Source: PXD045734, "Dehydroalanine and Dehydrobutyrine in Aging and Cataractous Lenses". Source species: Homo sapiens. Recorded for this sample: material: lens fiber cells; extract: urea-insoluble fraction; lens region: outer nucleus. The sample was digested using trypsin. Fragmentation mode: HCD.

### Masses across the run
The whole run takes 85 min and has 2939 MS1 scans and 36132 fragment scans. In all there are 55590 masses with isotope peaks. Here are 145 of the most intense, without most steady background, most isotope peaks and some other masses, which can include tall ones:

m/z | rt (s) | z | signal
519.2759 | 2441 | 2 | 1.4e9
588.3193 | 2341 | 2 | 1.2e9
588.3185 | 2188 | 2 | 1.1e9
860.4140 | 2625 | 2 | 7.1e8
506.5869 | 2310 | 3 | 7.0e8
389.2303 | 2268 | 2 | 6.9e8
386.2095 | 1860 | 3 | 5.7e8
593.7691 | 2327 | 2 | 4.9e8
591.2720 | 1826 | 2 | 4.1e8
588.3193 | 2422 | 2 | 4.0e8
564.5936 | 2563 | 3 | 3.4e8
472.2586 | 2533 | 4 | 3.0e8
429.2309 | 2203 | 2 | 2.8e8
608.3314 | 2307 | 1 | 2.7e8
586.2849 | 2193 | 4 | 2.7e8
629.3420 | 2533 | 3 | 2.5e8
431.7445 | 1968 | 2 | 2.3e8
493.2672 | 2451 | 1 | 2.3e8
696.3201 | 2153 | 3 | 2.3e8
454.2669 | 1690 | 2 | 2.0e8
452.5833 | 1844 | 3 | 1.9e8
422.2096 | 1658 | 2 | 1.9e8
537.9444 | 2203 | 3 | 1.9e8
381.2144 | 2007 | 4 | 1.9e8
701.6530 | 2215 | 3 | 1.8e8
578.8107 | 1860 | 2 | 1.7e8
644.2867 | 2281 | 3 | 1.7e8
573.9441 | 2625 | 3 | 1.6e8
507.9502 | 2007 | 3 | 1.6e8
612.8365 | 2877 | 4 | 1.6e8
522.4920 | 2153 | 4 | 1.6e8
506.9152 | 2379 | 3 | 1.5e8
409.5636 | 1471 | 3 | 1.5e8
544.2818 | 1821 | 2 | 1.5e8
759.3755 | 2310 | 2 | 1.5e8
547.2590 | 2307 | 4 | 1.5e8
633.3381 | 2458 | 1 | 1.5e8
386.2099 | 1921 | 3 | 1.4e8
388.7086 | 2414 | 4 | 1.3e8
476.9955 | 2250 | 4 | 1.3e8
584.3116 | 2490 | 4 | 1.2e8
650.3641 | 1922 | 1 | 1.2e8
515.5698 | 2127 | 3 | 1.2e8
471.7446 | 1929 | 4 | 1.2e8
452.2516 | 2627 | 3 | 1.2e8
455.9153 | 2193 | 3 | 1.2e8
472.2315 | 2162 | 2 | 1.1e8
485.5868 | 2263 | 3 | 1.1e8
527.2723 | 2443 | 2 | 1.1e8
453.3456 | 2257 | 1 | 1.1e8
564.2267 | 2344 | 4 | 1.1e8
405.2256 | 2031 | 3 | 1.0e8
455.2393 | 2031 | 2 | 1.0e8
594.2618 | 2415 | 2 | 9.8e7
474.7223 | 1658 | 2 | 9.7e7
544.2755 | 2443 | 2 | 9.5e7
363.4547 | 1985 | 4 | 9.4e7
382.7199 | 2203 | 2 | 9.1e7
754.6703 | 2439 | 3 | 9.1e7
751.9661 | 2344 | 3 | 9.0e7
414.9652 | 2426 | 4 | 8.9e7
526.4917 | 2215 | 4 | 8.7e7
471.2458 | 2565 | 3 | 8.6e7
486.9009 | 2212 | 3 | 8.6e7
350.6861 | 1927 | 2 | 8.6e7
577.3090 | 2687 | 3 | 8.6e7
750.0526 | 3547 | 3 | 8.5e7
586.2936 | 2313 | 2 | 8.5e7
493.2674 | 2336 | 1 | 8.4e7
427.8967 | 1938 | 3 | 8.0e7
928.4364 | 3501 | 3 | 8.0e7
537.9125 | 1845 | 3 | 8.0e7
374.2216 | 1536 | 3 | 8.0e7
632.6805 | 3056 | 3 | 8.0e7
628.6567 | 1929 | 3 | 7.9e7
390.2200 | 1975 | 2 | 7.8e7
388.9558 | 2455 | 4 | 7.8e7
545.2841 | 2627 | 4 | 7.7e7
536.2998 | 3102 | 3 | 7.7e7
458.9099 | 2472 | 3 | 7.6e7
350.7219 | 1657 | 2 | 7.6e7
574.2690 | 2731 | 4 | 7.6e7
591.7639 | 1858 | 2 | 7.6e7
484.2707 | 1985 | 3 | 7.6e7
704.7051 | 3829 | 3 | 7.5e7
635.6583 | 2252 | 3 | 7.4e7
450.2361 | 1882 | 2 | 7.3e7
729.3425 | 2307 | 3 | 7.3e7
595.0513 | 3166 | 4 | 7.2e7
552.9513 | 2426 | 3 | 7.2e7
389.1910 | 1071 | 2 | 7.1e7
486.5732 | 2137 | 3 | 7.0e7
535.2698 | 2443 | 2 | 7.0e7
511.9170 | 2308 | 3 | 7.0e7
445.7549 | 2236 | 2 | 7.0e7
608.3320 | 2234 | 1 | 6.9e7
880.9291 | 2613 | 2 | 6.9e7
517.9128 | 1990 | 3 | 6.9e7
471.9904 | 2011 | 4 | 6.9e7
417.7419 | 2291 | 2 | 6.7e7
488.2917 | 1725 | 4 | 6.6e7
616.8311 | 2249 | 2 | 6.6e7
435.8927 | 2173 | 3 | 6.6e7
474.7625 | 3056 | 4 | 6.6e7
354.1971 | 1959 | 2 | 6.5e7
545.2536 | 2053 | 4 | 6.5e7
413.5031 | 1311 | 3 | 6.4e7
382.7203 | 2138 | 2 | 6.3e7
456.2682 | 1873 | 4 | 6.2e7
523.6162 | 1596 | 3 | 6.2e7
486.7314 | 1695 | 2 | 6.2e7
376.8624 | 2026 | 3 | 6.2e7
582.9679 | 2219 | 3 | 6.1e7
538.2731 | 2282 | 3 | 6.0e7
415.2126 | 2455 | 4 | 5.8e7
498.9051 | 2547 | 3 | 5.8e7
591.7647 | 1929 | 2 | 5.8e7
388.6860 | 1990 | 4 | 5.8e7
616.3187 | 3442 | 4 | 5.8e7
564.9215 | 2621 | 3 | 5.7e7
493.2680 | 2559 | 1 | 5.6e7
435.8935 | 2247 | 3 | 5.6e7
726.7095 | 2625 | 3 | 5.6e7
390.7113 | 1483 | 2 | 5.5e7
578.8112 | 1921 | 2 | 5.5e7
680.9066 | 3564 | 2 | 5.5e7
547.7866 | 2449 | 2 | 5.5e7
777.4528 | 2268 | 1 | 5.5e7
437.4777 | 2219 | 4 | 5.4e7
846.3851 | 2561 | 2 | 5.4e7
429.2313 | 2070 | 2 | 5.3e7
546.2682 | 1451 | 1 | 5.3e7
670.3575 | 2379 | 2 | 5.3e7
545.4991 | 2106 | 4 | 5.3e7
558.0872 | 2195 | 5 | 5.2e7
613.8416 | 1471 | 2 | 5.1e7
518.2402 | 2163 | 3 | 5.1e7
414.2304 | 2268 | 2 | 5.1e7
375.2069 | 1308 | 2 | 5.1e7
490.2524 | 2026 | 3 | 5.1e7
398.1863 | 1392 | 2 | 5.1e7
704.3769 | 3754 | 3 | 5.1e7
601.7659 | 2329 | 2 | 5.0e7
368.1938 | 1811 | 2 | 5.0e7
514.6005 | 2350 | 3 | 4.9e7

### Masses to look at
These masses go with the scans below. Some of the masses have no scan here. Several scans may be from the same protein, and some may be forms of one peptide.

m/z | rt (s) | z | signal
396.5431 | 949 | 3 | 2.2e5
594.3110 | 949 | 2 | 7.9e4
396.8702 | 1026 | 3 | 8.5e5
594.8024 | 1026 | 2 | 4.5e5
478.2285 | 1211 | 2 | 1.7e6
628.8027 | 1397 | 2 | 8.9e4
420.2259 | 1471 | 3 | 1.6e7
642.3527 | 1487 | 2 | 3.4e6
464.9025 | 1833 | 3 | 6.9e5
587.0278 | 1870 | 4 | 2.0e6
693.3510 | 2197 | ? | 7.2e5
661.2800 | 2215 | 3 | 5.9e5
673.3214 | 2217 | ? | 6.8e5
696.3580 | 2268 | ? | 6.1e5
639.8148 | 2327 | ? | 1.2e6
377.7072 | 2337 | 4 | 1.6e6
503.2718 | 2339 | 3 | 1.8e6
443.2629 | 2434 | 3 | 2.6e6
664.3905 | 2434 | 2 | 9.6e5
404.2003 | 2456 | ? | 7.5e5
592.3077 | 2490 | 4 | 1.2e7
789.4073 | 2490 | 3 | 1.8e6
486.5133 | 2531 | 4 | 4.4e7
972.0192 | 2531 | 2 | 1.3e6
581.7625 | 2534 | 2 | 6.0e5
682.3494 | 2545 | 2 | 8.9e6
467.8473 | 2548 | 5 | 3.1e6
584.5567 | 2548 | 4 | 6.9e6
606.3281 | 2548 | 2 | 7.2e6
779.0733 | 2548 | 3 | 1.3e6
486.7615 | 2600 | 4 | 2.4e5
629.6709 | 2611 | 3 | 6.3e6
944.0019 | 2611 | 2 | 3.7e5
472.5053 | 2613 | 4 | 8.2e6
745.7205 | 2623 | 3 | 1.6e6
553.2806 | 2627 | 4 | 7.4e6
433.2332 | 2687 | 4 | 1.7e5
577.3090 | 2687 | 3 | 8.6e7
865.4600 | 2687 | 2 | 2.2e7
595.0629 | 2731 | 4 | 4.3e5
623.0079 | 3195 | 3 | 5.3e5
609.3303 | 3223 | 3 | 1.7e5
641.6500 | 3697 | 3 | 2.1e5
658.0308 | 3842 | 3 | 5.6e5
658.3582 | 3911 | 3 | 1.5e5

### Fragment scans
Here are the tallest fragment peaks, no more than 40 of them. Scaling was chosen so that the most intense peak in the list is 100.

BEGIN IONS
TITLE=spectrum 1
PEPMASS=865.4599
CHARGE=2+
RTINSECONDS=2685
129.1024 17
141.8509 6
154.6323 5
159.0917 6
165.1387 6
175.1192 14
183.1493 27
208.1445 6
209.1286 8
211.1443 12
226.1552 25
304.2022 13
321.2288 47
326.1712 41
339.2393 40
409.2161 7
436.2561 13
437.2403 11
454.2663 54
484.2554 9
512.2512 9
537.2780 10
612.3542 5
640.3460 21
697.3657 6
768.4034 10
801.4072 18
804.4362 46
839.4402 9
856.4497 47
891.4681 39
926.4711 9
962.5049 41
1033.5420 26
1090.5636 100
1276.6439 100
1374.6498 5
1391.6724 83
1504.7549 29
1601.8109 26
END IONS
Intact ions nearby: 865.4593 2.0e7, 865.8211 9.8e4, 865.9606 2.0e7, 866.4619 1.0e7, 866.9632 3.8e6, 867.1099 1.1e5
Fragment ions: 159.0917 = immonium W, 175.1192 = y(1), 183.1493 = int(PI-CO), 208.1445 = b(2)-H2O, 209.1286 = b(2)-NH3, 211.1443 = int(PI), 226.1552 = b(2), 321.2288 = b(3)-H2O, 326.1712 = int(PID), 339.2393 = b(3), 409.2161 = y(3), 436.2561 = b(4)-H2O, 437.2403 = b(4)-NH3, 454.2663 = b(4), 512.2512 = int(PIDW), 537.2780 = y(4), 612.3542 = a(5), 640.3460 = b(5), 697.3657 = b(6), 768.4034 = b(7), 801.4072 = y(15) 2+, 804.4362 = y(7), 839.4402 = b(8), 856.4497 = precursor-H2O 2+, 891.4681 = y(8), 926.4711 = b(9), 962.5049 = y(9), 1033.5420 = y(10), 1090.5636 = y(11), 1276.6439 = y(12), 1374.6498 = y(13)-NH3, 1391.6724 = y(13), 1504.7549 = y(14), 1601.8109 = y(15)
Candidate: KPIDWGAASPAVQSFR [99%]
From: Gamma-crystallin S (CRYGS, P22914)

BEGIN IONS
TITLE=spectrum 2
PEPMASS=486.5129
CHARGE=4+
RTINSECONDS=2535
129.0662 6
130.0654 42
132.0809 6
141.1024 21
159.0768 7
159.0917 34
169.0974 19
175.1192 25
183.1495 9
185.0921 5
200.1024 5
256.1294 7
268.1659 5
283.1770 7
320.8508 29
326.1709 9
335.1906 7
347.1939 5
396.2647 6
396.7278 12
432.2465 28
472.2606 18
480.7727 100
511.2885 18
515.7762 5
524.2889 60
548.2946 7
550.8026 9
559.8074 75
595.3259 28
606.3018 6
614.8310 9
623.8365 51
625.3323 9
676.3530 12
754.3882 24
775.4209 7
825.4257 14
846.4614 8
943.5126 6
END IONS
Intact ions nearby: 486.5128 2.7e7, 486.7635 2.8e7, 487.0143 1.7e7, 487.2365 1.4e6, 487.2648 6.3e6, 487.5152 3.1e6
Fragment ions: 129.0662 = int(GA), 141.1024 = int(PA-CO), 159.0768 = int(AS), 159.0917 = immonium W, 169.0974 = int(PA), 175.1192 = y(1), 185.0921 = int(SP), 200.1024 = int(GAA), 256.1294 = int(ASP), 268.1659 = int(PAV), 283.1770 = b(2), 320.8508 = y(8) 3+, 326.1709 = int(PID), 347.1939 = y(5) 2+, 396.2647 = b(3), 396.7278 = y(6) 2+, 432.2465 = y(7) 2+, 472.2606 = y(8)-NH3 2+, 480.7727 = y(8) 2+, 511.2885 = b(4), 515.7762 = y(9)-NH3 2+, 524.2889 = y(9) 2+, 548.2946 = y(4)-NH3, 550.8026 = y(10)-H2O 2+, 559.8074 = y(10) 2+, 595.3259 = y(11) 2+, 614.8310 = y(12)-H2O 2+, 623.8365 = y(12) 2+, 676.3530 = y(5)-NH3, 754.3882 = b(6), 775.4209 = y(6)-NH3, 825.4257 = b(7), 846.4614 = y(7)-NH3, 943.5126 = y(8)-NH3
Candidate: (cam)-KPIDWGAASPAVQSFRR [45%]; alternatively K(cam)PIDWGAASPAVQSFRR [25%]
Positional isomers that this scan does not fully resolve.
From: Gamma-crystallin S (CRYGS, P22914), if the peptide is right

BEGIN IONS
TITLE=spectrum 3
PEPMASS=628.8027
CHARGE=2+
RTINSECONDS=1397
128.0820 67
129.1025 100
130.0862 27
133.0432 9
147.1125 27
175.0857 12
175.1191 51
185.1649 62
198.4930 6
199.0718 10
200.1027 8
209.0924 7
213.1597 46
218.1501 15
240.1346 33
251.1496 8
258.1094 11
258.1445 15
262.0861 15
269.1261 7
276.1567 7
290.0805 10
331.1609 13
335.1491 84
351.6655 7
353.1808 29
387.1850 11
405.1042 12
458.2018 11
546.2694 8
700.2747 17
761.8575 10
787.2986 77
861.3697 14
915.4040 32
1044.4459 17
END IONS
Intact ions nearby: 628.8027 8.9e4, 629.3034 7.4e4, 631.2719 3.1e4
Fragment ions: 133.0432 = immonium C(cam), 175.1191 = y(1), 185.1649 = a(2), 213.1597 = b(2), 240.1346 = int(EK-H2O), 258.1445 = int(EK), 335.1491 = y(2), 458.2018 = y(7) 2+, 700.2747 = y(5), 787.2986 = y(6), 915.4040 = y(7), 1044.4459 = y(8)
Candidate: VLEKSSYDC(cam)R [99%]
From: Filensin (BFSP1, Q12934)

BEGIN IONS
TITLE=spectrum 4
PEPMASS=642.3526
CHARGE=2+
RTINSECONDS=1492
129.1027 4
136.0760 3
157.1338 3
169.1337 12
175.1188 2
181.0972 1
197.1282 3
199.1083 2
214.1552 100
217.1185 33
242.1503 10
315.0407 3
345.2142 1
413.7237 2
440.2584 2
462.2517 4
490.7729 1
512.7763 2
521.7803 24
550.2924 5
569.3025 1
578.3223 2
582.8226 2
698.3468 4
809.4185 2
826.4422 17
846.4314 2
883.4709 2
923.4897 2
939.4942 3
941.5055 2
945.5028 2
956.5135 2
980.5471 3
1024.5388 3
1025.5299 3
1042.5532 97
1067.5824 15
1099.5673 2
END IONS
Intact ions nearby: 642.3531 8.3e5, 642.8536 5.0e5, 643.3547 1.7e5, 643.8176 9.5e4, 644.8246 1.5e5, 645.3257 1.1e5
Fragment ions: nothing assigned
Candidate: no peptide assigned

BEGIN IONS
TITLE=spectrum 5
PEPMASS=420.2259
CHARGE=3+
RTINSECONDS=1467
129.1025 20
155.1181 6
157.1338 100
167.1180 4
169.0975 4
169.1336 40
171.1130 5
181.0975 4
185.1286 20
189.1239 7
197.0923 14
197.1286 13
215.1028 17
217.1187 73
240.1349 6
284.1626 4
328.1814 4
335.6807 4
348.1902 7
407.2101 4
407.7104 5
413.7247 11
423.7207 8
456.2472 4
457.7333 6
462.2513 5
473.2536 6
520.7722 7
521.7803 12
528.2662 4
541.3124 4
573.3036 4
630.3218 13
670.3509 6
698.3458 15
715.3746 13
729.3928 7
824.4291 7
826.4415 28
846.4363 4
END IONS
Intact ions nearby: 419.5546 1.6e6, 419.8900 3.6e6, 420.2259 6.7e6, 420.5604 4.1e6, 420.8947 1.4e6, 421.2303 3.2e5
Fragment ions: 129.1025 = y(1)-H2O, 157.1338 = a(2), 167.1180 = b(2)-H2O, 185.1286 = b(2), 473.2536 = y(8) 2+, 541.3124 = b(5)
Candidate: AIEARH(ox)ASLM(ox)K [30%]
From: Spectrin alpha chain, non-erythrocytic 1 (SPTAN1, Q13813), if the peptide is right

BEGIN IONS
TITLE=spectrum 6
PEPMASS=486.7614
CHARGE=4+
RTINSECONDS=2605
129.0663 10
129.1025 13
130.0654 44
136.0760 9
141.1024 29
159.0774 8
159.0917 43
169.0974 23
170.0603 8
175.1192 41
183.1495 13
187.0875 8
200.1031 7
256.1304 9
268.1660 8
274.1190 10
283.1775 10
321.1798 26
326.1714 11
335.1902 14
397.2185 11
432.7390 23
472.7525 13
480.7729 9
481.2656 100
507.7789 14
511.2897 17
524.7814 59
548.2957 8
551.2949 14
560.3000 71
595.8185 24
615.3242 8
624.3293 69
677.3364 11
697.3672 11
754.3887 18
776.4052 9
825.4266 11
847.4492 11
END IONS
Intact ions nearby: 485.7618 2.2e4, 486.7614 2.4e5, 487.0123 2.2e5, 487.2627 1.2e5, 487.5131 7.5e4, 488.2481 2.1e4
Fragment ions: nothing assigned
Candidate: none found

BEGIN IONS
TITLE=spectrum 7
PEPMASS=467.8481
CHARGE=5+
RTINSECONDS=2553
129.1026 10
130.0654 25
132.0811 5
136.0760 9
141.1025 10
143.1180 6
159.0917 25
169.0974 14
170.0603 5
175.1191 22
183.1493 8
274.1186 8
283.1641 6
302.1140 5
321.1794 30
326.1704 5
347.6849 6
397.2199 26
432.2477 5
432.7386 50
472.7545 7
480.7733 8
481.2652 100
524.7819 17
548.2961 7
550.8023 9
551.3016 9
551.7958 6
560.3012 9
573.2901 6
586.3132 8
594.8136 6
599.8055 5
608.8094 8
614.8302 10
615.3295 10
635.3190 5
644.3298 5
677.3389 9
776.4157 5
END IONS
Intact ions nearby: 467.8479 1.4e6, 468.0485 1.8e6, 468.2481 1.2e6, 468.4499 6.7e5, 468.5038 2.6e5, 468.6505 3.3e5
Fragment ions: 136.0760 = immonium Y, 141.1025 = int(PA-CO), 159.0917 = immonium W, 169.0974 = int(PA), 175.1191 = y(1), 274.1186 = int(DW-CO), 283.1641 = y(4) 2+, 302.1140 = int(DW), 321.1794 = y(8) 3+, 326.1704 = int(PID), 347.6849 = y(5) 2+, 397.2199 = y(6) 2+, 432.7386 = y(7) 2+, 472.7545 = y(8)-NH3 2+, 481.2652 = y(8) 2+, 524.7819 = y(9) 2+, 548.2961 = y(4)-NH3, 560.3012 = y(10) 2+, 573.2901 = b(9) 2+, 599.8055 = b(10)-H2O 2+, 608.8094 = b(10) 2+, 615.3295 = y(12)-H2O 2+, 635.3190 = b(11)-H2O 2+, 644.3298 = b(11) 2+, 677.3389 = y(5)-NH3
Candidate: EYRKPIDWGAASPAVQ(deam)SFRR [90%]
From: Gamma-crystallin S (CRYGS, P22914)

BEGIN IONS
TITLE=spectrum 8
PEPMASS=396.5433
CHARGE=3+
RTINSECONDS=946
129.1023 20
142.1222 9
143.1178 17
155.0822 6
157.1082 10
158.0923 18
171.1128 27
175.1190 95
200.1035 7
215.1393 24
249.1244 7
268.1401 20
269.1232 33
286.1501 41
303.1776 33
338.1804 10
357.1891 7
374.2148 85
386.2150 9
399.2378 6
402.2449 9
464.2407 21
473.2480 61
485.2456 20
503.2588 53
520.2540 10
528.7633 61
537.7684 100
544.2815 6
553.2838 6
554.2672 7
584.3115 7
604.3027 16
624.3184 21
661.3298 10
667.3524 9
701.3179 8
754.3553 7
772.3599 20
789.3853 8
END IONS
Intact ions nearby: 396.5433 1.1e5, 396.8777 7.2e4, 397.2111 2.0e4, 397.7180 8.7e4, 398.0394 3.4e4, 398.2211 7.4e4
Fragment ions: 157.1082 = y(1)-H2O, 158.0923 = y(1)-NH3, 175.1190 = y(1), 200.1035 = int(AQ), 215.1393 = a(2), 286.1501 = y(2)-NH3, 303.1776 = y(2), 357.1891 = y(3)-NH3, 374.2148 = y(3), 399.2378 = b(3), 464.2407 = y(8)-H2O 2+, 473.2480 = y(8) 2+, 485.2456 = y(4)-H2O, 503.2588 = y(4), 528.7633 = y(9)-H2O 2+, 537.7684 = y(9) 2+, 584.3115 = b(5), 604.3027 = y(5), 661.3298 = y(6), 667.3524 = b(6)-H2O, 772.3599 = y(7)-NH3, 789.3853 = y(7)
Candidate: LERQGTEAQR [99%]
From: Filensin (BFSP1, Q12934)

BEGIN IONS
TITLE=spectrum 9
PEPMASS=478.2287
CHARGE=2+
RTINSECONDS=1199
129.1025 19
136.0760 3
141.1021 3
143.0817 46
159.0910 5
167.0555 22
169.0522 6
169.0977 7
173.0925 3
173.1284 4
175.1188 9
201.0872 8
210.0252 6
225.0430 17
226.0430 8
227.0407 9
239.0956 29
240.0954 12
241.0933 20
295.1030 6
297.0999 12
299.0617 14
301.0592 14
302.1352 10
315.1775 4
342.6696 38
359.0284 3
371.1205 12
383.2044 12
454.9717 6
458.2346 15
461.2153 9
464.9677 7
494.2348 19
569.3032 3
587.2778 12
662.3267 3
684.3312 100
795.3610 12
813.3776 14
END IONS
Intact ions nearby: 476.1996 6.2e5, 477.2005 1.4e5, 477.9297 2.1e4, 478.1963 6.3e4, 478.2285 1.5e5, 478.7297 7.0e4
Fragment ions: 141.1021 = int(PA-CO), 143.0817 = b(2), 169.0977 = int(PA), 173.0925 = int(AE-CO), 201.0872 = int(AE), 302.1352 = y(3), 342.6696 = y(6) 2+, 383.2044 = int(PER), 458.2346 = y(4), 587.2778 = y(5), 684.3312 = y(6), 795.3610 = y(7)-H2O, 813.3776 = y(7)
Candidate: AAEPERPAD [99%]
From: Filensin (BFSP1, Q12934)

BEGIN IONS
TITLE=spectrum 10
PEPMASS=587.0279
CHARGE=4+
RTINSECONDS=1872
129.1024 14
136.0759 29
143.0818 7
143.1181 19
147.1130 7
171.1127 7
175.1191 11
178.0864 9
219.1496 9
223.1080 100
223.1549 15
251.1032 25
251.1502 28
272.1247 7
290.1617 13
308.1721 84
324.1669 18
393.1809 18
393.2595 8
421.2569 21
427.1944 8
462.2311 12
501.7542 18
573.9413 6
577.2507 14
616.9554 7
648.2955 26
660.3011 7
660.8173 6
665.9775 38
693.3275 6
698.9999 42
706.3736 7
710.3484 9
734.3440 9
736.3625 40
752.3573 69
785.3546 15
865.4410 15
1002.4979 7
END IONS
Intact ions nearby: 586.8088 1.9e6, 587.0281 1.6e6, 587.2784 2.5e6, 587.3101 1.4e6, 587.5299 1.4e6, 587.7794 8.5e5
Fragment ions: 136.0759 = immonium Y, 175.1191 = y(1), 223.1080 = a(2), 251.1032 = b(2), 393.1809 = y(7) 2+, 462.2311 = y(4), 573.9413 = y(14) 3+, 616.9554 = y(15) 3+, 648.2955 = y(6), 665.9775 = y(16) 3+, 698.9999 = y(17) 3+, 785.3546 = y(7)
Candidate: SYVFQ(deam)TRKEQYEHADEASR [35%]; alternatively SYVFQTRKEQ(deam)YEHADEASR [30%]; alternatively SYVFQTRKEQYEHADEASR as its M+1 isotope [25%]
From: Filensin (BFSP1, Q12934)

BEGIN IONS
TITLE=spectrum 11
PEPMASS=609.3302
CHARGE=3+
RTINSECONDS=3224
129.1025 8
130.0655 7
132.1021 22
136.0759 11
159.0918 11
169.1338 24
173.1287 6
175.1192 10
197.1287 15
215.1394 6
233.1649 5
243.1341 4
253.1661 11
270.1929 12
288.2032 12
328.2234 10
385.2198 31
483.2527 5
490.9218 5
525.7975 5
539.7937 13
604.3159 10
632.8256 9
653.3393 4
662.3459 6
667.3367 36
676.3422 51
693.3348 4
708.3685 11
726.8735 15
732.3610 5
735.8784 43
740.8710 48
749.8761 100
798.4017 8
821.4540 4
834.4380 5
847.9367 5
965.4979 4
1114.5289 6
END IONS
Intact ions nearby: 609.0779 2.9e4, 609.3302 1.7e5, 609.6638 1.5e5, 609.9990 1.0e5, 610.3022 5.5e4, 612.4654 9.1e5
Fragment ions: nothing assigned
Candidate: no confident match

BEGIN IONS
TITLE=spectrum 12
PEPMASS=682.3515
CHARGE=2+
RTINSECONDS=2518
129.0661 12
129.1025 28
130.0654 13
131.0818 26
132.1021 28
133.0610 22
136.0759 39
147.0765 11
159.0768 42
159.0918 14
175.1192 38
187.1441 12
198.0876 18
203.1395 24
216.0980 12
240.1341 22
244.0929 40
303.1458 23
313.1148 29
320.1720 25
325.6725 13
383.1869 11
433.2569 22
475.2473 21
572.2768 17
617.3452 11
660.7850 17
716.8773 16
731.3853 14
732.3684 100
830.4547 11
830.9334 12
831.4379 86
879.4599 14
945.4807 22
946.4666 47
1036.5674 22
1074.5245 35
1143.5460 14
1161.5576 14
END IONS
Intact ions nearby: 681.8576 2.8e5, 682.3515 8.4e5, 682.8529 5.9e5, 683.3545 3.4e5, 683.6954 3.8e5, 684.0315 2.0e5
Fragment ions: 132.1021 = y(1), 203.1395 = y(2), 240.1341 = b(2)-H2O, 572.2768 = b(11)-H2O 2+, 1074.5245 = b(10), 1143.5460 = b(11)-H2O, 1161.5576 = b(11)
Candidate: EKSQMVGISNSAL [75%]
From: Leucine-rich repeat-containing protein 71 (LRRC71, Q8N4P6), if the peptide is right

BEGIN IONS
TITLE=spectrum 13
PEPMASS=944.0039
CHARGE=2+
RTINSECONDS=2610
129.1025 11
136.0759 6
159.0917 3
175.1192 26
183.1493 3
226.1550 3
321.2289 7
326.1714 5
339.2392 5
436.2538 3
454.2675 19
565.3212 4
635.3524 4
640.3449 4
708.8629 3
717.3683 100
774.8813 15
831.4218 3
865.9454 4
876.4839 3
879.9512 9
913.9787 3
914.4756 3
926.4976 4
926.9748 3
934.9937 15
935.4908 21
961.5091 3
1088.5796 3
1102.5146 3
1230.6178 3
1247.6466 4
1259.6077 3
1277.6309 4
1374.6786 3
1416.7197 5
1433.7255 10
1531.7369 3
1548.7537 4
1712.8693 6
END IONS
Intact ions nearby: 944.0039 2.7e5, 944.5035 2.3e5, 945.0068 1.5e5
Compared with scan 1, the neutral mass is about 157.09 Da heavier. The peaks in common include that scan's b(2), b(3), b(4), b(5) and y(1). Shifted by that mass, divided by the ion's charge: scan 1's y(11) to 1247.6466 (y(12) here), y(12) to 1433.7255 (y(13) here), y(13) to 1548.7537 (y(14) here), y(15) 2+ to 879.9512 (y(16) 2+ here).
Fragment ions: 159.0917 = immonium W, 175.1192 = y(1), 226.1550 = b(2), 321.2289 = b(3)-H2O, 326.1714 = int(PID), 339.2392 = b(3), 436.2538 = b(4)-H2O, 454.2675 = b(4), 565.3212 = y(4), 640.3449 = b(5), 717.3683 = y(13) 2+, 774.8813 = y(14) 2+, 831.4218 = y(15) 2+, 879.9512 = y(16) 2+, 934.9937 = precursor-H2O 2+, 935.4908 = precursor-NH3 2+, 1230.6178 = y(12)-NH3, 1247.6466 = y(12), 1433.7255 = y(13), 1531.7369 = y(14)-NH3, 1548.7537 = y(14), 1712.8693 = b(16)
Candidate: KPIDWGAASPAVQ(deam)SFRR [95%]
From: Gamma-crystallin S (CRYGS, P22914)

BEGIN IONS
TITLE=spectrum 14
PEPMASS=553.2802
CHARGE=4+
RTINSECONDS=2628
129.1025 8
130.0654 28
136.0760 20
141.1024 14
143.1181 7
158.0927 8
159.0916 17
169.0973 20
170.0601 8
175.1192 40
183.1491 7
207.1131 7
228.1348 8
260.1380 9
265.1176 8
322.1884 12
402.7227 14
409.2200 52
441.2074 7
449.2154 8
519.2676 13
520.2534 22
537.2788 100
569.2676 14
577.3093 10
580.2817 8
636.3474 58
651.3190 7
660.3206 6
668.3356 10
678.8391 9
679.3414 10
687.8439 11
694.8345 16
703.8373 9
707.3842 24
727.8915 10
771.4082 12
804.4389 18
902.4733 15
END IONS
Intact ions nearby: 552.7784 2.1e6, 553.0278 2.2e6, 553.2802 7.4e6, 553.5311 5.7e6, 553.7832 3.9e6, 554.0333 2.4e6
Relative to scan 1, the neutral mass is about 480.19 Da heavier. Shared peaks include scan 1's y(1), y(3), y(4) and y(7).
Fragment ions: 136.0760 = immonium Y, 141.1024 = int(PA-CO), 158.0927 = y(1)-NH3, 159.0916 = immonium W, 169.0973 = int(PA), 175.1192 = y(1), 228.1348 = int(VQ), 260.1380 = y(4)-H2O 2+, 265.1176 = a(2), 322.1884 = y(2), 402.7227 = y(7) 2+, 409.2200 = y(3), 449.2154 = b(3), 519.2676 = y(4)-H2O, 520.2534 = y(4)-NH3, 537.2788 = y(4), 577.3093 = b(4), 580.2817 = b(9)-H2O 2+, 636.3474 = y(5), 651.3190 = b(11)-H2O 2+, 660.3206 = b(11) 2+, 679.3414 = b(18) 3+, 694.8345 = b(12)-H2O 2+, 703.8373 = b(12) 2+, 707.3842 = y(6), 804.4389 = y(7), 902.4733 = b(7)
Candidate: EYRKPIDW(diox)GAASPAVQSFR [85%]
From: Gamma-crystallin S (CRYGS, P22914)

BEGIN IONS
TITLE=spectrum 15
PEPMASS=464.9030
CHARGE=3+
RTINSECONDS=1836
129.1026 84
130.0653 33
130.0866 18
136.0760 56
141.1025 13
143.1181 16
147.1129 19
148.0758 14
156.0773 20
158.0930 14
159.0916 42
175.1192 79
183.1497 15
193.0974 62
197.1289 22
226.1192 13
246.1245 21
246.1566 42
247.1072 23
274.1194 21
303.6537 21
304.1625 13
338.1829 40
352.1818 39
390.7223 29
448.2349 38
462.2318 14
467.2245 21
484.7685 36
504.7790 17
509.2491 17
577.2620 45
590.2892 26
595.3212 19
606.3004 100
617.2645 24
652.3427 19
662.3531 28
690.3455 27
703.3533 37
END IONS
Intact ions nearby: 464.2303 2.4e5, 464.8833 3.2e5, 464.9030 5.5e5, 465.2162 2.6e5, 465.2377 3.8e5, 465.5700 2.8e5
Fragment ions: 158.0930 = y(1)-NH3, 159.0916 = immonium W, 175.1192 = y(1), 304.1625 = b(2), 352.1818 = b(5) 2+, 467.2245 = y(7) 2+, 577.2620 = y(4), 690.3455 = y(5), 703.3533 = b(5)
Candidate: W(kyn)IRENISEWR [85%]
From: Ribose-phosphate pyrophosphokinase 1 (PRPS1, P60891)

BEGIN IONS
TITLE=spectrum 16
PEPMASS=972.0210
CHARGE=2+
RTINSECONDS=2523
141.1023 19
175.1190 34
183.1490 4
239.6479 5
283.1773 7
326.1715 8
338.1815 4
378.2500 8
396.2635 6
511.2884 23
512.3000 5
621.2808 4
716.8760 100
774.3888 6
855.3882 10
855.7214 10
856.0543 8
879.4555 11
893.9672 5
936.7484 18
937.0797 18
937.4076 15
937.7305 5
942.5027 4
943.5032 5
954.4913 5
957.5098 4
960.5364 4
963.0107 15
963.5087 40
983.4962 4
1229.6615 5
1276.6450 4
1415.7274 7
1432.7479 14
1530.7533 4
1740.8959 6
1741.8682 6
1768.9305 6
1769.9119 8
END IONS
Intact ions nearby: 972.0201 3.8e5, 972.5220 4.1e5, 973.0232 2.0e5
Fragment ions: 175.1190 = y(1), 283.1773 = b(2), 326.1715 = int(PID), 378.2500 = b(3)-H2O, 396.2635 = b(3), 511.2884 = b(4), 716.8760 = y(13) 2+, 774.3888 = y(14) 2+, 879.4555 = y(16) 2+, 943.5032 = y(8)-NH3, 960.5364 = y(8), 963.0107 = precursor-H2O 2+, 963.5087 = precursor-NH3 2+, 983.4962 = b(9), 1415.7274 = y(13)-NH3, 1432.7479 = y(13), 1530.7533 = y(14)-NH3, 1740.8959 = y(16)-NH3, 1768.9305 = b(16)
Candidate: (cam)-KPIDWGAASPAVQSFRR [25%]; alternatively K(cam)PIDWGAASPAVQSFRR [15%]
Positional isomers that this scan does not fully resolve.
From: Gamma-crystallin S (CRYGS, P22914), if the peptide is right

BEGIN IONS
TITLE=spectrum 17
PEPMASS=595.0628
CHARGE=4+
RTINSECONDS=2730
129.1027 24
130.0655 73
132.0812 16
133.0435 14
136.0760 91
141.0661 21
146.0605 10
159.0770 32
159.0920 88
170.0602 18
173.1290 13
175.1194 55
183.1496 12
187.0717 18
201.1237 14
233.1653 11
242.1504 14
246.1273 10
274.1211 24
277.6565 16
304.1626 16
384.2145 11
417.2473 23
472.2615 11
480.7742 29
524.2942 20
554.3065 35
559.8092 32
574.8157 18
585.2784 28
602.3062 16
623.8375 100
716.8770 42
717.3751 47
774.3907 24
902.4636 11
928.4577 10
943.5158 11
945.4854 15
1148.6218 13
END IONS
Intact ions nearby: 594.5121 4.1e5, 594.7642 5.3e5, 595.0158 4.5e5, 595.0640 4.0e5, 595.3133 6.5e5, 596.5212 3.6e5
Fragment ions: 136.0760 = immonium Y, 141.0661 = int(AS-H2O), 159.0770 = int(AS), 159.0920 = immonium W, 175.1194 = y(1), 472.2615 = y(8)-NH3 2+, 480.7742 = y(8) 2+, 524.2942 = y(9) 2+, 559.8092 = y(10) 2+, 602.3062 = b(4)-H2O, 623.8375 = y(12) 2+, 716.8770 = y(13) 2+, 717.3751 = b(5), 774.3907 = y(14) 2+, 928.4577 = b(7)-NH3, 943.5158 = y(8)-NH3, 945.4854 = b(7)
Candidate: EYRK(carb)PIDWGAASPAVQSFRR [35%]
From: Gamma-crystallin S (CRYGS, P22914), if the peptide is right

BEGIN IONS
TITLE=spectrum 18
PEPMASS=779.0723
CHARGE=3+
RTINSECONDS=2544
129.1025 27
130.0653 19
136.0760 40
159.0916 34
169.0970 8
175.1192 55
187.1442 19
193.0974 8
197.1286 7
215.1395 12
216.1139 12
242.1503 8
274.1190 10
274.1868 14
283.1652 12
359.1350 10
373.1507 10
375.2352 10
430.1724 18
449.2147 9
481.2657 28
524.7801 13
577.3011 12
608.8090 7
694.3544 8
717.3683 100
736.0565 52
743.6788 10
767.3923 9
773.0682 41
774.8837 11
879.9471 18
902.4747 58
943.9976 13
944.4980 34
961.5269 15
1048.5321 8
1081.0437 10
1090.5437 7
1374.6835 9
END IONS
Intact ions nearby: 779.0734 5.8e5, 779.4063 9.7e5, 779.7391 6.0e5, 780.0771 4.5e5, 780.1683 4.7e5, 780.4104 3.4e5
The same neutral mass as scan 7, at another charge and at about the same time. The peaks in common include that scan's b(10) 2+, y(1), y(4) 2+, y(8) 2+ and y(9) 2+.
Fragment ions: 136.0760 = immonium Y, 159.0916 = immonium W, 169.0970 = int(PA), 175.1192 = y(1), 283.1652 = y(4) 2+, 359.1350 = int(DWG), 430.1724 = int(DWGA), 449.2147 = b(3), 481.2657 = y(8) 2+, 524.7801 = y(9) 2+, 608.8090 = b(10) 2+, 717.3683 = y(13) 2+, 736.0565 = y(19) 3+, 773.0682 = precursor-H2O 3+, 774.8837 = y(14) 2+, 879.9471 = y(16) 2+, 902.4747 = b(7), 943.9976 = y(17) 2+, 944.4980 = y(8)-NH3, 961.5269 = y(8), 1081.0437 = b(19) 2+, 1374.6835 = b(12)
Candidate: EYRKPIDWGAASPAVQ(deam)SFRR [95%]
From: Gamma-crystallin S (CRYGS, P22914)

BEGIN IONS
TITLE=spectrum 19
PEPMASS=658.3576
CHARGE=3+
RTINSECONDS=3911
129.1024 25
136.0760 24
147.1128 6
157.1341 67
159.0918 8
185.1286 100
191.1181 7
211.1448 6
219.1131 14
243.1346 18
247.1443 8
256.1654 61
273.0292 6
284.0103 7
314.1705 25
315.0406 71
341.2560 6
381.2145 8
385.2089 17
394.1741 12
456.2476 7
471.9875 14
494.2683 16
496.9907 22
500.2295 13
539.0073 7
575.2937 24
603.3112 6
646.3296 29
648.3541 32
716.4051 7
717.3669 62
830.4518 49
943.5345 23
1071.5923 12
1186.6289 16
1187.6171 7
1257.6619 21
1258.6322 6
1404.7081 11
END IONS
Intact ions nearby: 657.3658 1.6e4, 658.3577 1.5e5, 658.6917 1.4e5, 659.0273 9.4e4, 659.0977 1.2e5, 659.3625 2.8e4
Fragment ions: 129.1024 = y(1)-H2O, 136.0760 = immonium Y, 147.1128 = y(1), 157.1341 = a(2), 185.1286 = b(2), 191.1181 = int(AF-CO), 219.1131 = int(AF), 243.1346 = int(LQ(deam)), 256.1654 = b(3), 314.1705 = int(ALQ(deam)), 381.2145 = y(3), 385.2089 = int(AALQ(deam)), 575.2937 = y(5), 646.3296 = y(6), 716.4051 = b(7), 717.3669 = y(7), 830.4518 = y(8), 943.5345 = y(9), 1071.5923 = y(10), 1186.6289 = y(11), 1257.6619 = y(12)
Candidate: IAALQ(deam)AFADQLIAAGHYAK [75%]; alternatively IAALQAFADQLIAAGHYAK as its M+1 isotope [20%]
The 1 Da shift has two readings: isotope or deamidation.
From: Spectrin alpha chain, non-erythrocytic 1 (SPTAN1, Q13813)

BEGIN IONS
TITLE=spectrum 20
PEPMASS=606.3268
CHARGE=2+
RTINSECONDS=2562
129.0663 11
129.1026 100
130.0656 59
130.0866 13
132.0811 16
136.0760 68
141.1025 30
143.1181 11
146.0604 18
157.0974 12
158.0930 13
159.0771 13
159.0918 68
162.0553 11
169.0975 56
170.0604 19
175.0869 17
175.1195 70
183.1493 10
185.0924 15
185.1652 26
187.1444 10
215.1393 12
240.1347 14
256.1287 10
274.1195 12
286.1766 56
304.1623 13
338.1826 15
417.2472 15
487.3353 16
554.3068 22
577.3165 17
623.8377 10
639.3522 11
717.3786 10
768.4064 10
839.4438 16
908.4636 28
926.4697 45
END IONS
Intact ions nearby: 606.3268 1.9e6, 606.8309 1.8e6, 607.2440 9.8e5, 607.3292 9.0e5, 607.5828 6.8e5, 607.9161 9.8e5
Compared with scan 1, this peptide measures about 518.27 Da lighter. The peaks in common include scan 1's b(7), b(8) and b(9). Moved by the same mass: that scan's y(7) to 286.1766 (y(3) here).
Fragment ions: 159.0918 = immonium W, 256.1287 = int(ASP), 286.1766 = y(3), 768.4064 = b(7), 839.4438 = b(8), 908.4636 = b(9)-H2O, 926.4697 = b(9)
Candidate: KPIDWGAASPAV [80%]
From: Gamma-crystallin S (CRYGS, P22914), if the peptide is right

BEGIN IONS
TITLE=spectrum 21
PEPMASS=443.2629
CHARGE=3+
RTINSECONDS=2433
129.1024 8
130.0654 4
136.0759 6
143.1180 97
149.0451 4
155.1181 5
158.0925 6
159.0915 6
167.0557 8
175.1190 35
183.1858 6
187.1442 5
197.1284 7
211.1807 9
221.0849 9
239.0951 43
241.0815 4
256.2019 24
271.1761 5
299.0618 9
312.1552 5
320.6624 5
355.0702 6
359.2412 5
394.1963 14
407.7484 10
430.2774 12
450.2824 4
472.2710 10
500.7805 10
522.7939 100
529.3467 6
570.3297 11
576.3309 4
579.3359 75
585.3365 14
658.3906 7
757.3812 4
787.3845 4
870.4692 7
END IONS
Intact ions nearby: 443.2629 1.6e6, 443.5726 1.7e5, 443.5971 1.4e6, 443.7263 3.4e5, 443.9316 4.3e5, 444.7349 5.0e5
Fragment ions: 143.1180 = a(1), 158.0925 = y(1)-NH3, 175.1190 = y(1), 256.2019 = a(2), 271.1761 = y(2)-NH3, 359.2412 = y(3), 407.7484 = y(7) 2+, 430.2774 = y(4), 472.2710 = y(8) 2+, 522.7939 = y(9) 2+, 529.3467 = y(5), 570.3297 = y(10)-H2O 2+, 579.3359 = y(10) 2+, 658.3906 = y(6)
Candidate: (cam)-LLTEREVAALR [90%]
From: Filensin (BFSP1, Q12934)

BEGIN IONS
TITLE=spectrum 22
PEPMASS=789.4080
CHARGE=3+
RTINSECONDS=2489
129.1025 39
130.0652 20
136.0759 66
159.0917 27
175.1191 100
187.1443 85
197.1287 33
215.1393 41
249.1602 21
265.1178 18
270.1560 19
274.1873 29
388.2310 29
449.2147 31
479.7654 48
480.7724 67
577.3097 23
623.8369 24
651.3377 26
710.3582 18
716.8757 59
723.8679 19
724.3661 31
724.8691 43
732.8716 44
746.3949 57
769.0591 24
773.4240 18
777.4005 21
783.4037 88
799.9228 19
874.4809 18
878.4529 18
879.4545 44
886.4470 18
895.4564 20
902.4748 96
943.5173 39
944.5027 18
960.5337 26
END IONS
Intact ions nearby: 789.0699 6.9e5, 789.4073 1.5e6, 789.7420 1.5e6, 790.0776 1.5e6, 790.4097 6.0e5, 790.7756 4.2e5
Fragment ions: 136.0759 = immonium Y, 159.0917 = immonium W, 175.1191 = y(1), 265.1178 = a(2), 449.2147 = b(3), 480.7724 = y(8) 2+, 577.3097 = b(4), 623.8369 = y(12) 2+, 723.8679 = y(13)-H2O 2+, 724.3661 = y(13)-H2O 2+ M+1, 724.8691 = y(13)-H2O 2+ M+2, 732.8716 = y(13) 2+, 746.3949 = y(19) 3+, 783.4037 = precursor-H2O 3+, 874.4809 = a(7), 886.4470 = y(16)-H2O 2+, 895.4564 = y(16) 2+, 902.4748 = b(7), 943.5173 = y(8)-NH3, 960.5337 = y(8)
Candidate: EYRKPIDW(diox)GAASPAVQSFRR [40%]
From: Gamma-crystallin S (CRYGS, P22914), if the peptide is right

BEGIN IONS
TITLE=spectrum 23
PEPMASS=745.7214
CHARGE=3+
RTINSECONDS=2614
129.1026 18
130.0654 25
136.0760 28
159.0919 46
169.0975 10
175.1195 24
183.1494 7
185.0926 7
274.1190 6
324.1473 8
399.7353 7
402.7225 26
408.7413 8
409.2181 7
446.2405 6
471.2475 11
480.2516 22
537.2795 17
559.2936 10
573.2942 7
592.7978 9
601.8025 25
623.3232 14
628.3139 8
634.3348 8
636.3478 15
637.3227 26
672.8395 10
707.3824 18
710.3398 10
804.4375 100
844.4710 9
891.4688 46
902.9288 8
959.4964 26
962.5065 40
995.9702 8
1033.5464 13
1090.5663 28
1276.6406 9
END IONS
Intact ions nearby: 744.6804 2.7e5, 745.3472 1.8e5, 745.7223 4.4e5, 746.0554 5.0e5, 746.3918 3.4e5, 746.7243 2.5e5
Fragment ions: 136.0760 = immonium Y, 159.0919 = immonium W, 169.0975 = int(PA), 175.1195 = y(1), 185.0926 = int(SP), 402.7225 = y(7) 2+, 409.2181 = y(3), 446.2405 = y(8) 2+, 471.2475 = b(7)-H2O 2+, 480.2516 = b(7) 2+, 537.2795 = y(4), 573.2942 = b(8) 2+, 592.7978 = b(9)-H2O 2+, 601.8025 = b(9) 2+, 628.3139 = b(10)-H2O 2+, 634.3348 = b(4), 636.3478 = y(5), 637.3227 = b(10) 2+, 672.8395 = b(11) 2+, 707.3824 = y(6), 804.4375 = y(7), 844.4710 = b(6), 891.4688 = y(8), 959.4964 = b(7), 962.5065 = y(9), 1033.5464 = y(10), 1090.5663 = y(11), 1276.6406 = y(12)
Candidate: (cam)-EYRKPIDWGAASPAVQSFR [40%]; alternatively EYRK(cam)PIDWGAASPAVQSFR [25%]; alternatively E(cam)YRKPIDWGAASPAVQSFR [5%]
Positional isomers that this scan does not fully resolve.
From: Gamma-crystallin S (CRYGS, P22914), if the peptide is right

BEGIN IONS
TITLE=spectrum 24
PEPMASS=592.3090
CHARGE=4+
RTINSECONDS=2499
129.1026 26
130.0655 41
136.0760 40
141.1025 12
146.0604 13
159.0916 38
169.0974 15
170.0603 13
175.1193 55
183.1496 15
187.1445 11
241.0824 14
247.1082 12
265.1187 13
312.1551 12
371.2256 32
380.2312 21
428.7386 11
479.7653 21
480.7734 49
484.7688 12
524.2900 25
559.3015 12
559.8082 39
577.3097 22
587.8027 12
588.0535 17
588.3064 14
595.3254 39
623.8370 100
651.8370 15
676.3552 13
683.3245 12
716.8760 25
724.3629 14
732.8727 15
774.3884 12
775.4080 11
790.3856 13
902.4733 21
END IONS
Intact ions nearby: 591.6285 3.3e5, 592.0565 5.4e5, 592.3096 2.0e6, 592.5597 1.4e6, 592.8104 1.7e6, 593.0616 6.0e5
Fragment ions: 136.0760 = immonium Y, 141.1025 = int(PA-CO), 159.0916 = immonium W, 169.0974 = int(PA), 175.1193 = y(1), 265.1187 = a(2), 480.7734 = y(8) 2+, 524.2900 = y(9) 2+, 559.3015 = b(4)-H2O, 559.8082 = y(10) 2+, 577.3097 = b(4), 587.8027 = precursor-H2O 4+, 588.0535 = precursor-NH3 4+, 588.3064 = precursor-NH3 4+ M+1, 595.3254 = y(11) 2+, 623.8370 = y(12) 2+, 676.3552 = y(5)-NH3, 724.3629 = y(13)-NH3 2+, 732.8727 = y(13) 2+, 790.3856 = y(14) 2+, 902.4733 = b(7)
Candidate: EYRKPIDW(diox)GAASPAVQSFRR [40%]
From: Gamma-crystallin S (CRYGS, P22914), if the peptide is right

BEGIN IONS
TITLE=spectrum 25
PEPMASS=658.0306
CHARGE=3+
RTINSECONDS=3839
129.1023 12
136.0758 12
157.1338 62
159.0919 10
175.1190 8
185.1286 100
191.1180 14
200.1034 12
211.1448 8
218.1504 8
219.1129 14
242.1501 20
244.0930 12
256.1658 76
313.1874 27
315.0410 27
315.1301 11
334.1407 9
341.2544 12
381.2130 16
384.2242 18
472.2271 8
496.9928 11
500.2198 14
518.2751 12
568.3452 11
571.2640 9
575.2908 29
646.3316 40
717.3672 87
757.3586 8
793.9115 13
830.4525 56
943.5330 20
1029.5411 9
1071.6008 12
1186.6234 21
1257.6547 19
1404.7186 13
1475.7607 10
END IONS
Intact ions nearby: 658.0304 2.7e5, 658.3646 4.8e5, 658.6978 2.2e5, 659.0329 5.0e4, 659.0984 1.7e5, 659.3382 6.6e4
Fragment ions: 129.1023 = y(1)-H2O, 136.0758 = immonium Y, 157.1338 = a(2), 185.1286 = b(2), 191.1180 = int(AF-CO), 200.1034 = int(QA), 218.1504 = y(2), 219.1129 = int(AF), 242.1501 = int(LQ), 244.0930 = int(DQ), 256.1658 = b(3), 313.1874 = int(ALQ), 315.1301 = int(ADQ), 334.1407 = int(FAD), 381.2130 = y(3), 384.2242 = int(AALQ), 518.2751 = y(4), 568.3452 = b(6), 575.2908 = y(5), 646.3316 = y(6), 717.3672 = y(7), 830.4525 = y(8), 943.5330 = y(9), 1029.5411 = b(10), 1071.6008 = y(10), 1186.6234 = y(11), 1257.6547 = y(12), 1404.7186 = y(13), 1475.7607 = y(14)
Candidate: IAALQAFADQLIAAGHYAK [99%]
From: Spectrin alpha chain, non-erythrocytic 1 (SPTAN1, Q13813)

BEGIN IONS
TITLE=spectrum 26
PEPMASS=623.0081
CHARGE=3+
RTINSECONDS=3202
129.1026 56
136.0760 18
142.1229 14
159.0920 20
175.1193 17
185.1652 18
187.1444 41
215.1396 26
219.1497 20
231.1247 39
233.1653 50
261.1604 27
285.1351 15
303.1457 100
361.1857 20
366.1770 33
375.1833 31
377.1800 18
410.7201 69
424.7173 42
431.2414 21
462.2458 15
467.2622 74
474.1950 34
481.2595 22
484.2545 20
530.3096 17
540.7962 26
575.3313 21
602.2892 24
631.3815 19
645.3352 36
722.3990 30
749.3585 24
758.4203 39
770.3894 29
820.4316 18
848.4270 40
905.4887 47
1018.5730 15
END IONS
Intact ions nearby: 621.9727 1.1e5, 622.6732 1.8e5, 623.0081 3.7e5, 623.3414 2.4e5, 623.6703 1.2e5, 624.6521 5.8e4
Fragment ions: 136.0760 = immonium Y, 175.1193 = y(1), 820.4316 = y(14) 2+
Candidate: RASATINRITPSYFNR [20%]; alternatively VRTWFGTFIRNGQQR as its M+1 isotope [10%]
More than one sequence is compatible with the scan.

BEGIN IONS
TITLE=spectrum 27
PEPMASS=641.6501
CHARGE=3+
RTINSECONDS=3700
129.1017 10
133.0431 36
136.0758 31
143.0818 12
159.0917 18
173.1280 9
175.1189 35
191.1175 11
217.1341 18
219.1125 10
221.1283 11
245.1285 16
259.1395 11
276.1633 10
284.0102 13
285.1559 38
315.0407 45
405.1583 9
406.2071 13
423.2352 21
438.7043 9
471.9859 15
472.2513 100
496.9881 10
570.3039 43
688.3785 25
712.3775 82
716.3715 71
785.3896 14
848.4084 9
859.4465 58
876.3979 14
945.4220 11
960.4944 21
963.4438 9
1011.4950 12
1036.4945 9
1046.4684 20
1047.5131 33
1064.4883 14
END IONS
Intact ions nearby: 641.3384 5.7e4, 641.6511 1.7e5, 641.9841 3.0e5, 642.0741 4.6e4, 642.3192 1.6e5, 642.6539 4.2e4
Fragment ions: 133.0431 = immonium C(cam), 143.0818 = int(AA), 175.1189 = y(1), 191.1175 = int(FA-CO), 217.1341 = int(PF-CO), 219.1125 = int(FA), 245.1285 = int(PF), 259.1395 = y(2)-NH3, 276.1633 = y(2), 285.1559 = b(5) 2+, 405.1583 = int(PFC(cam)), 406.2071 = y(3)-NH3, 423.2352 = y(3), 438.7043 = b(7) 2+, 472.2513 = b(4), 570.3039 = y(4), 688.3785 = a(6), 712.3775 = y(6), 716.3715 = b(6), 848.4084 = a(7), 859.4465 = y(7), 876.3979 = b(7), 945.4220 = b(8)-H2O, 960.4944 = y(8), 963.4438 = b(8), 1036.4945 = a(9), 1046.4684 = b(9)-H2O, 1064.4883 = b(9)
Candidate: N(deam)RTVPFC(cam)STFAAFFTR [95%]
From: Transketolase (TKT, P29401)

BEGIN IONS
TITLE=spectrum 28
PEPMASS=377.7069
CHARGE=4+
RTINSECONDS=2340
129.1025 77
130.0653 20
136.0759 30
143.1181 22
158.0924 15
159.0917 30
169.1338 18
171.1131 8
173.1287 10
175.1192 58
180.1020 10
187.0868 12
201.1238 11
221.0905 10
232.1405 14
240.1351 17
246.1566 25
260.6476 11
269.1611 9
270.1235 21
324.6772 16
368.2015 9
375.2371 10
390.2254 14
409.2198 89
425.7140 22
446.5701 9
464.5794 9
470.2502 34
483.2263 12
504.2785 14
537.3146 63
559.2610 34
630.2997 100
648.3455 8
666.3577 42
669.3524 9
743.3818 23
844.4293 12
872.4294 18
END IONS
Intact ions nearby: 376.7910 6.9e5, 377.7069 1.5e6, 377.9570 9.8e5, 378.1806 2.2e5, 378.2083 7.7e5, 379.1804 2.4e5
Fragment ions: 136.0759 = immonium Y, 143.1181 = a(2), 158.0924 = y(1)-NH3, 159.0917 = immonium W, 171.1131 = b(2), 175.1192 = y(1), 246.1566 = y(2), 260.6476 = y(4)-NH3 2+, 269.1611 = y(4) 2+, 390.2254 = y(6) 2+, 409.2198 = y(3), 446.5701 = y(10) 3+, 470.2502 = y(11) 3+, 537.3146 = y(4), 559.2610 = int(TRWD), 666.3577 = y(5), 669.3524 = y(10) 2+
Candidate: VATRWDIQ(deam)KYAR [99%]
From: Betaine--homocysteine S-methyltransferase 1 (BHMT, Q93088) (or a close relative)

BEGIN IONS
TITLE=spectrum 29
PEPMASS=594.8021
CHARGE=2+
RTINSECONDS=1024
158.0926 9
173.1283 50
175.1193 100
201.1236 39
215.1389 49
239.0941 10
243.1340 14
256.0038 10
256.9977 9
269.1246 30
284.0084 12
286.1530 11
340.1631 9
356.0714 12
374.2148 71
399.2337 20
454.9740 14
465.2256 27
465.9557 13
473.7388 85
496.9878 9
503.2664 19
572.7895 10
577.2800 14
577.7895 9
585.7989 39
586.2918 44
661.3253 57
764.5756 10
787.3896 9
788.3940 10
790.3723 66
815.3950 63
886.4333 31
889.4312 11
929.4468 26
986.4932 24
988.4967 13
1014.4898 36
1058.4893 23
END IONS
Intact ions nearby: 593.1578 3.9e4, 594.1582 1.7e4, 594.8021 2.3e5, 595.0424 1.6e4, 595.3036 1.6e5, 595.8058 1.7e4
Relative to scan 8, the neutral mass is about 0.98 Da heavier. Shared peaks include that scan's b(3), y(1), y(3), y(4) and y(6). Shifted by that mass, divided by the ion's charge: that scan's y(7) to 790.3723, y(8) 2+ to 473.7388.
Fragment ions: 158.0926 = y(1)-NH3, 175.1193 = y(1), 215.1389 = a(2), 243.1340 = b(2), 286.1530 = y(2)-NH3, 374.2148 = y(3), 399.2337 = b(3), 465.2256 = y(8)-NH3 2+, 473.7388 = y(8) 2+, 503.2664 = y(4), 585.7989 = precursor-H2O 2+, 586.2918 = precursor-NH3 2+, 661.3253 = y(6), 790.3723 = y(7), 815.3950 = b(7), 886.4333 = b(8), 929.4468 = y(8)-NH3, 986.4932 = a(9), 1014.4898 = b(9), 1058.4893 = y(9)-NH3
Candidate: LERQ(deam)GTEAQR [99%]
From: Filensin (BFSP1, Q12934)

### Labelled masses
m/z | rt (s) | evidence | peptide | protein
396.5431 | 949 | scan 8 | LERQGTEAQR | BFSP1
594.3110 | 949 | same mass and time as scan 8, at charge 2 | LERQGTEAQR | BFSP1
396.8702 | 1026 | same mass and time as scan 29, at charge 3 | LERQ(deam)GTEAQR | BFSP1
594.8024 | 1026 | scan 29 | LERQ(deam)GTEAQR | BFSP1
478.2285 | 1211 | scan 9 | AAEPERPAD | BFSP1
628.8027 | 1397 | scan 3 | VLEKSSYDC(cam)R | BFSP1
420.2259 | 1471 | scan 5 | AIEARH(ox)ASLM(ox)K (only a guess) | SPTAN1, if the peptide is right
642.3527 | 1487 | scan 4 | unassigned | -
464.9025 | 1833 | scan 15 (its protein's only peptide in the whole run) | W(kyn)IRENISEWR | PRPS1 (rests on one peptide)
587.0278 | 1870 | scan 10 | SYVFQ(deam)TRKEQYEHADEASR (modification uncertain) | BFSP1
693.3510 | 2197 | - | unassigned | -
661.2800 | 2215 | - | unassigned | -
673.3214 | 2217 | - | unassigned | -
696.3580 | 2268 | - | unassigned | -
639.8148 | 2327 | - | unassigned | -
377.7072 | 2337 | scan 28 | VATRWDIQ(deam)KYAR | BHMT (or a close relative)
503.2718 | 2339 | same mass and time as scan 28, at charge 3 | VATRWDIQ(deam)KYAR | BHMT (or a close relative)
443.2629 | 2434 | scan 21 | (cam)-LLTEREVAALR | BFSP1
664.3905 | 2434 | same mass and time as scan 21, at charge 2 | (cam)-LLTEREVAALR | BFSP1
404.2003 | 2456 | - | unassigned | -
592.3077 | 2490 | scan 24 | EYRKPIDW(diox)GAASPAVQSFRR (only a guess) | CRYGS, if the peptide is right
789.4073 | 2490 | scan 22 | EYRKPIDW(diox)GAASPAVQSFRR (only a guess) | CRYGS, if the peptide is right
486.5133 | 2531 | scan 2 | (cam)-KPIDWGAASPAVQSFRR (only a guess) | CRYGS, if the peptide is right
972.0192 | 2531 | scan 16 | (cam)-KPIDWGAASPAVQSFRR (only a guess) | CRYGS, if the peptide is right
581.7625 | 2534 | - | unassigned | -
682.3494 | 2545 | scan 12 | EKSQMVGISNSAL (uncertain) | LRRC71, if the peptide is right
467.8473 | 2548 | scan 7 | EYRKPIDWGAASPAVQ(deam)SFRR | CRYGS
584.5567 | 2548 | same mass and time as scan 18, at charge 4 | EYRKPIDWGAASPAVQ(deam)SFRR | CRYGS
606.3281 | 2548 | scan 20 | KPIDWGAASPAV (uncertain) | CRYGS, if the peptide is right
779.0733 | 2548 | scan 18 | EYRKPIDWGAASPAVQ(deam)SFRR | CRYGS
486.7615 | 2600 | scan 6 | unassigned | -
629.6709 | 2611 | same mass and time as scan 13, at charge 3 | KPIDWGAASPAVQ(deam)SFRR | CRYGS
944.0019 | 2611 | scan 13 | KPIDWGAASPAVQ(deam)SFRR | CRYGS
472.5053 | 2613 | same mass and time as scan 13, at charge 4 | KPIDWGAASPAVQ(deam)SFRR | CRYGS
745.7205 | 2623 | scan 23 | (cam)-EYRKPIDWGAASPAVQSFR (only a guess) | CRYGS, if the peptide is right
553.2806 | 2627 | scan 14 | EYRKPIDW(diox)GAASPAVQSFR | CRYGS
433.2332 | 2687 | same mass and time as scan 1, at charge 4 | KPIDWGAASPAVQSFR | CRYGS
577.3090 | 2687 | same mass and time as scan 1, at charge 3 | KPIDWGAASPAVQSFR | CRYGS
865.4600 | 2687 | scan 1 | KPIDWGAASPAVQSFR | CRYGS
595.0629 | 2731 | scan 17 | EYRK(carb)PIDWGAASPAVQSFRR (only a guess) | CRYGS, if the peptide is right
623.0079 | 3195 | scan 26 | RASATINRITPSYFNR (only a guess) | -
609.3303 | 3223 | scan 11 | unassigned | -
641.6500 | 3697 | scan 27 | N(deam)RTVPFC(cam)STFAAFFTR | TKT
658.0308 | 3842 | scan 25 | IAALQAFADQLIAAGHYAK | SPTAN1
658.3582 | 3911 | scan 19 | IAALQ(deam)AFADQLIAAGHYAK (uncertain) | SPTAN1

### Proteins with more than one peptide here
- Scans 1, 7, 13, 14 and 18: 4 peptides of Gamma-crystallin S (CRYGS, P22914). These scans cover residues 156-175 of its 178 residues. Scans 2, 16, 17, 20, 22, 23 and 24 may belong here too.
- Scans 3, 8, 9, 10, 21 and 29: 5 peptides of Filensin (BFSP1, Q12934). These scans cover residues 5-32, 109-118, 212-222 and 284-293 of its 665 residues.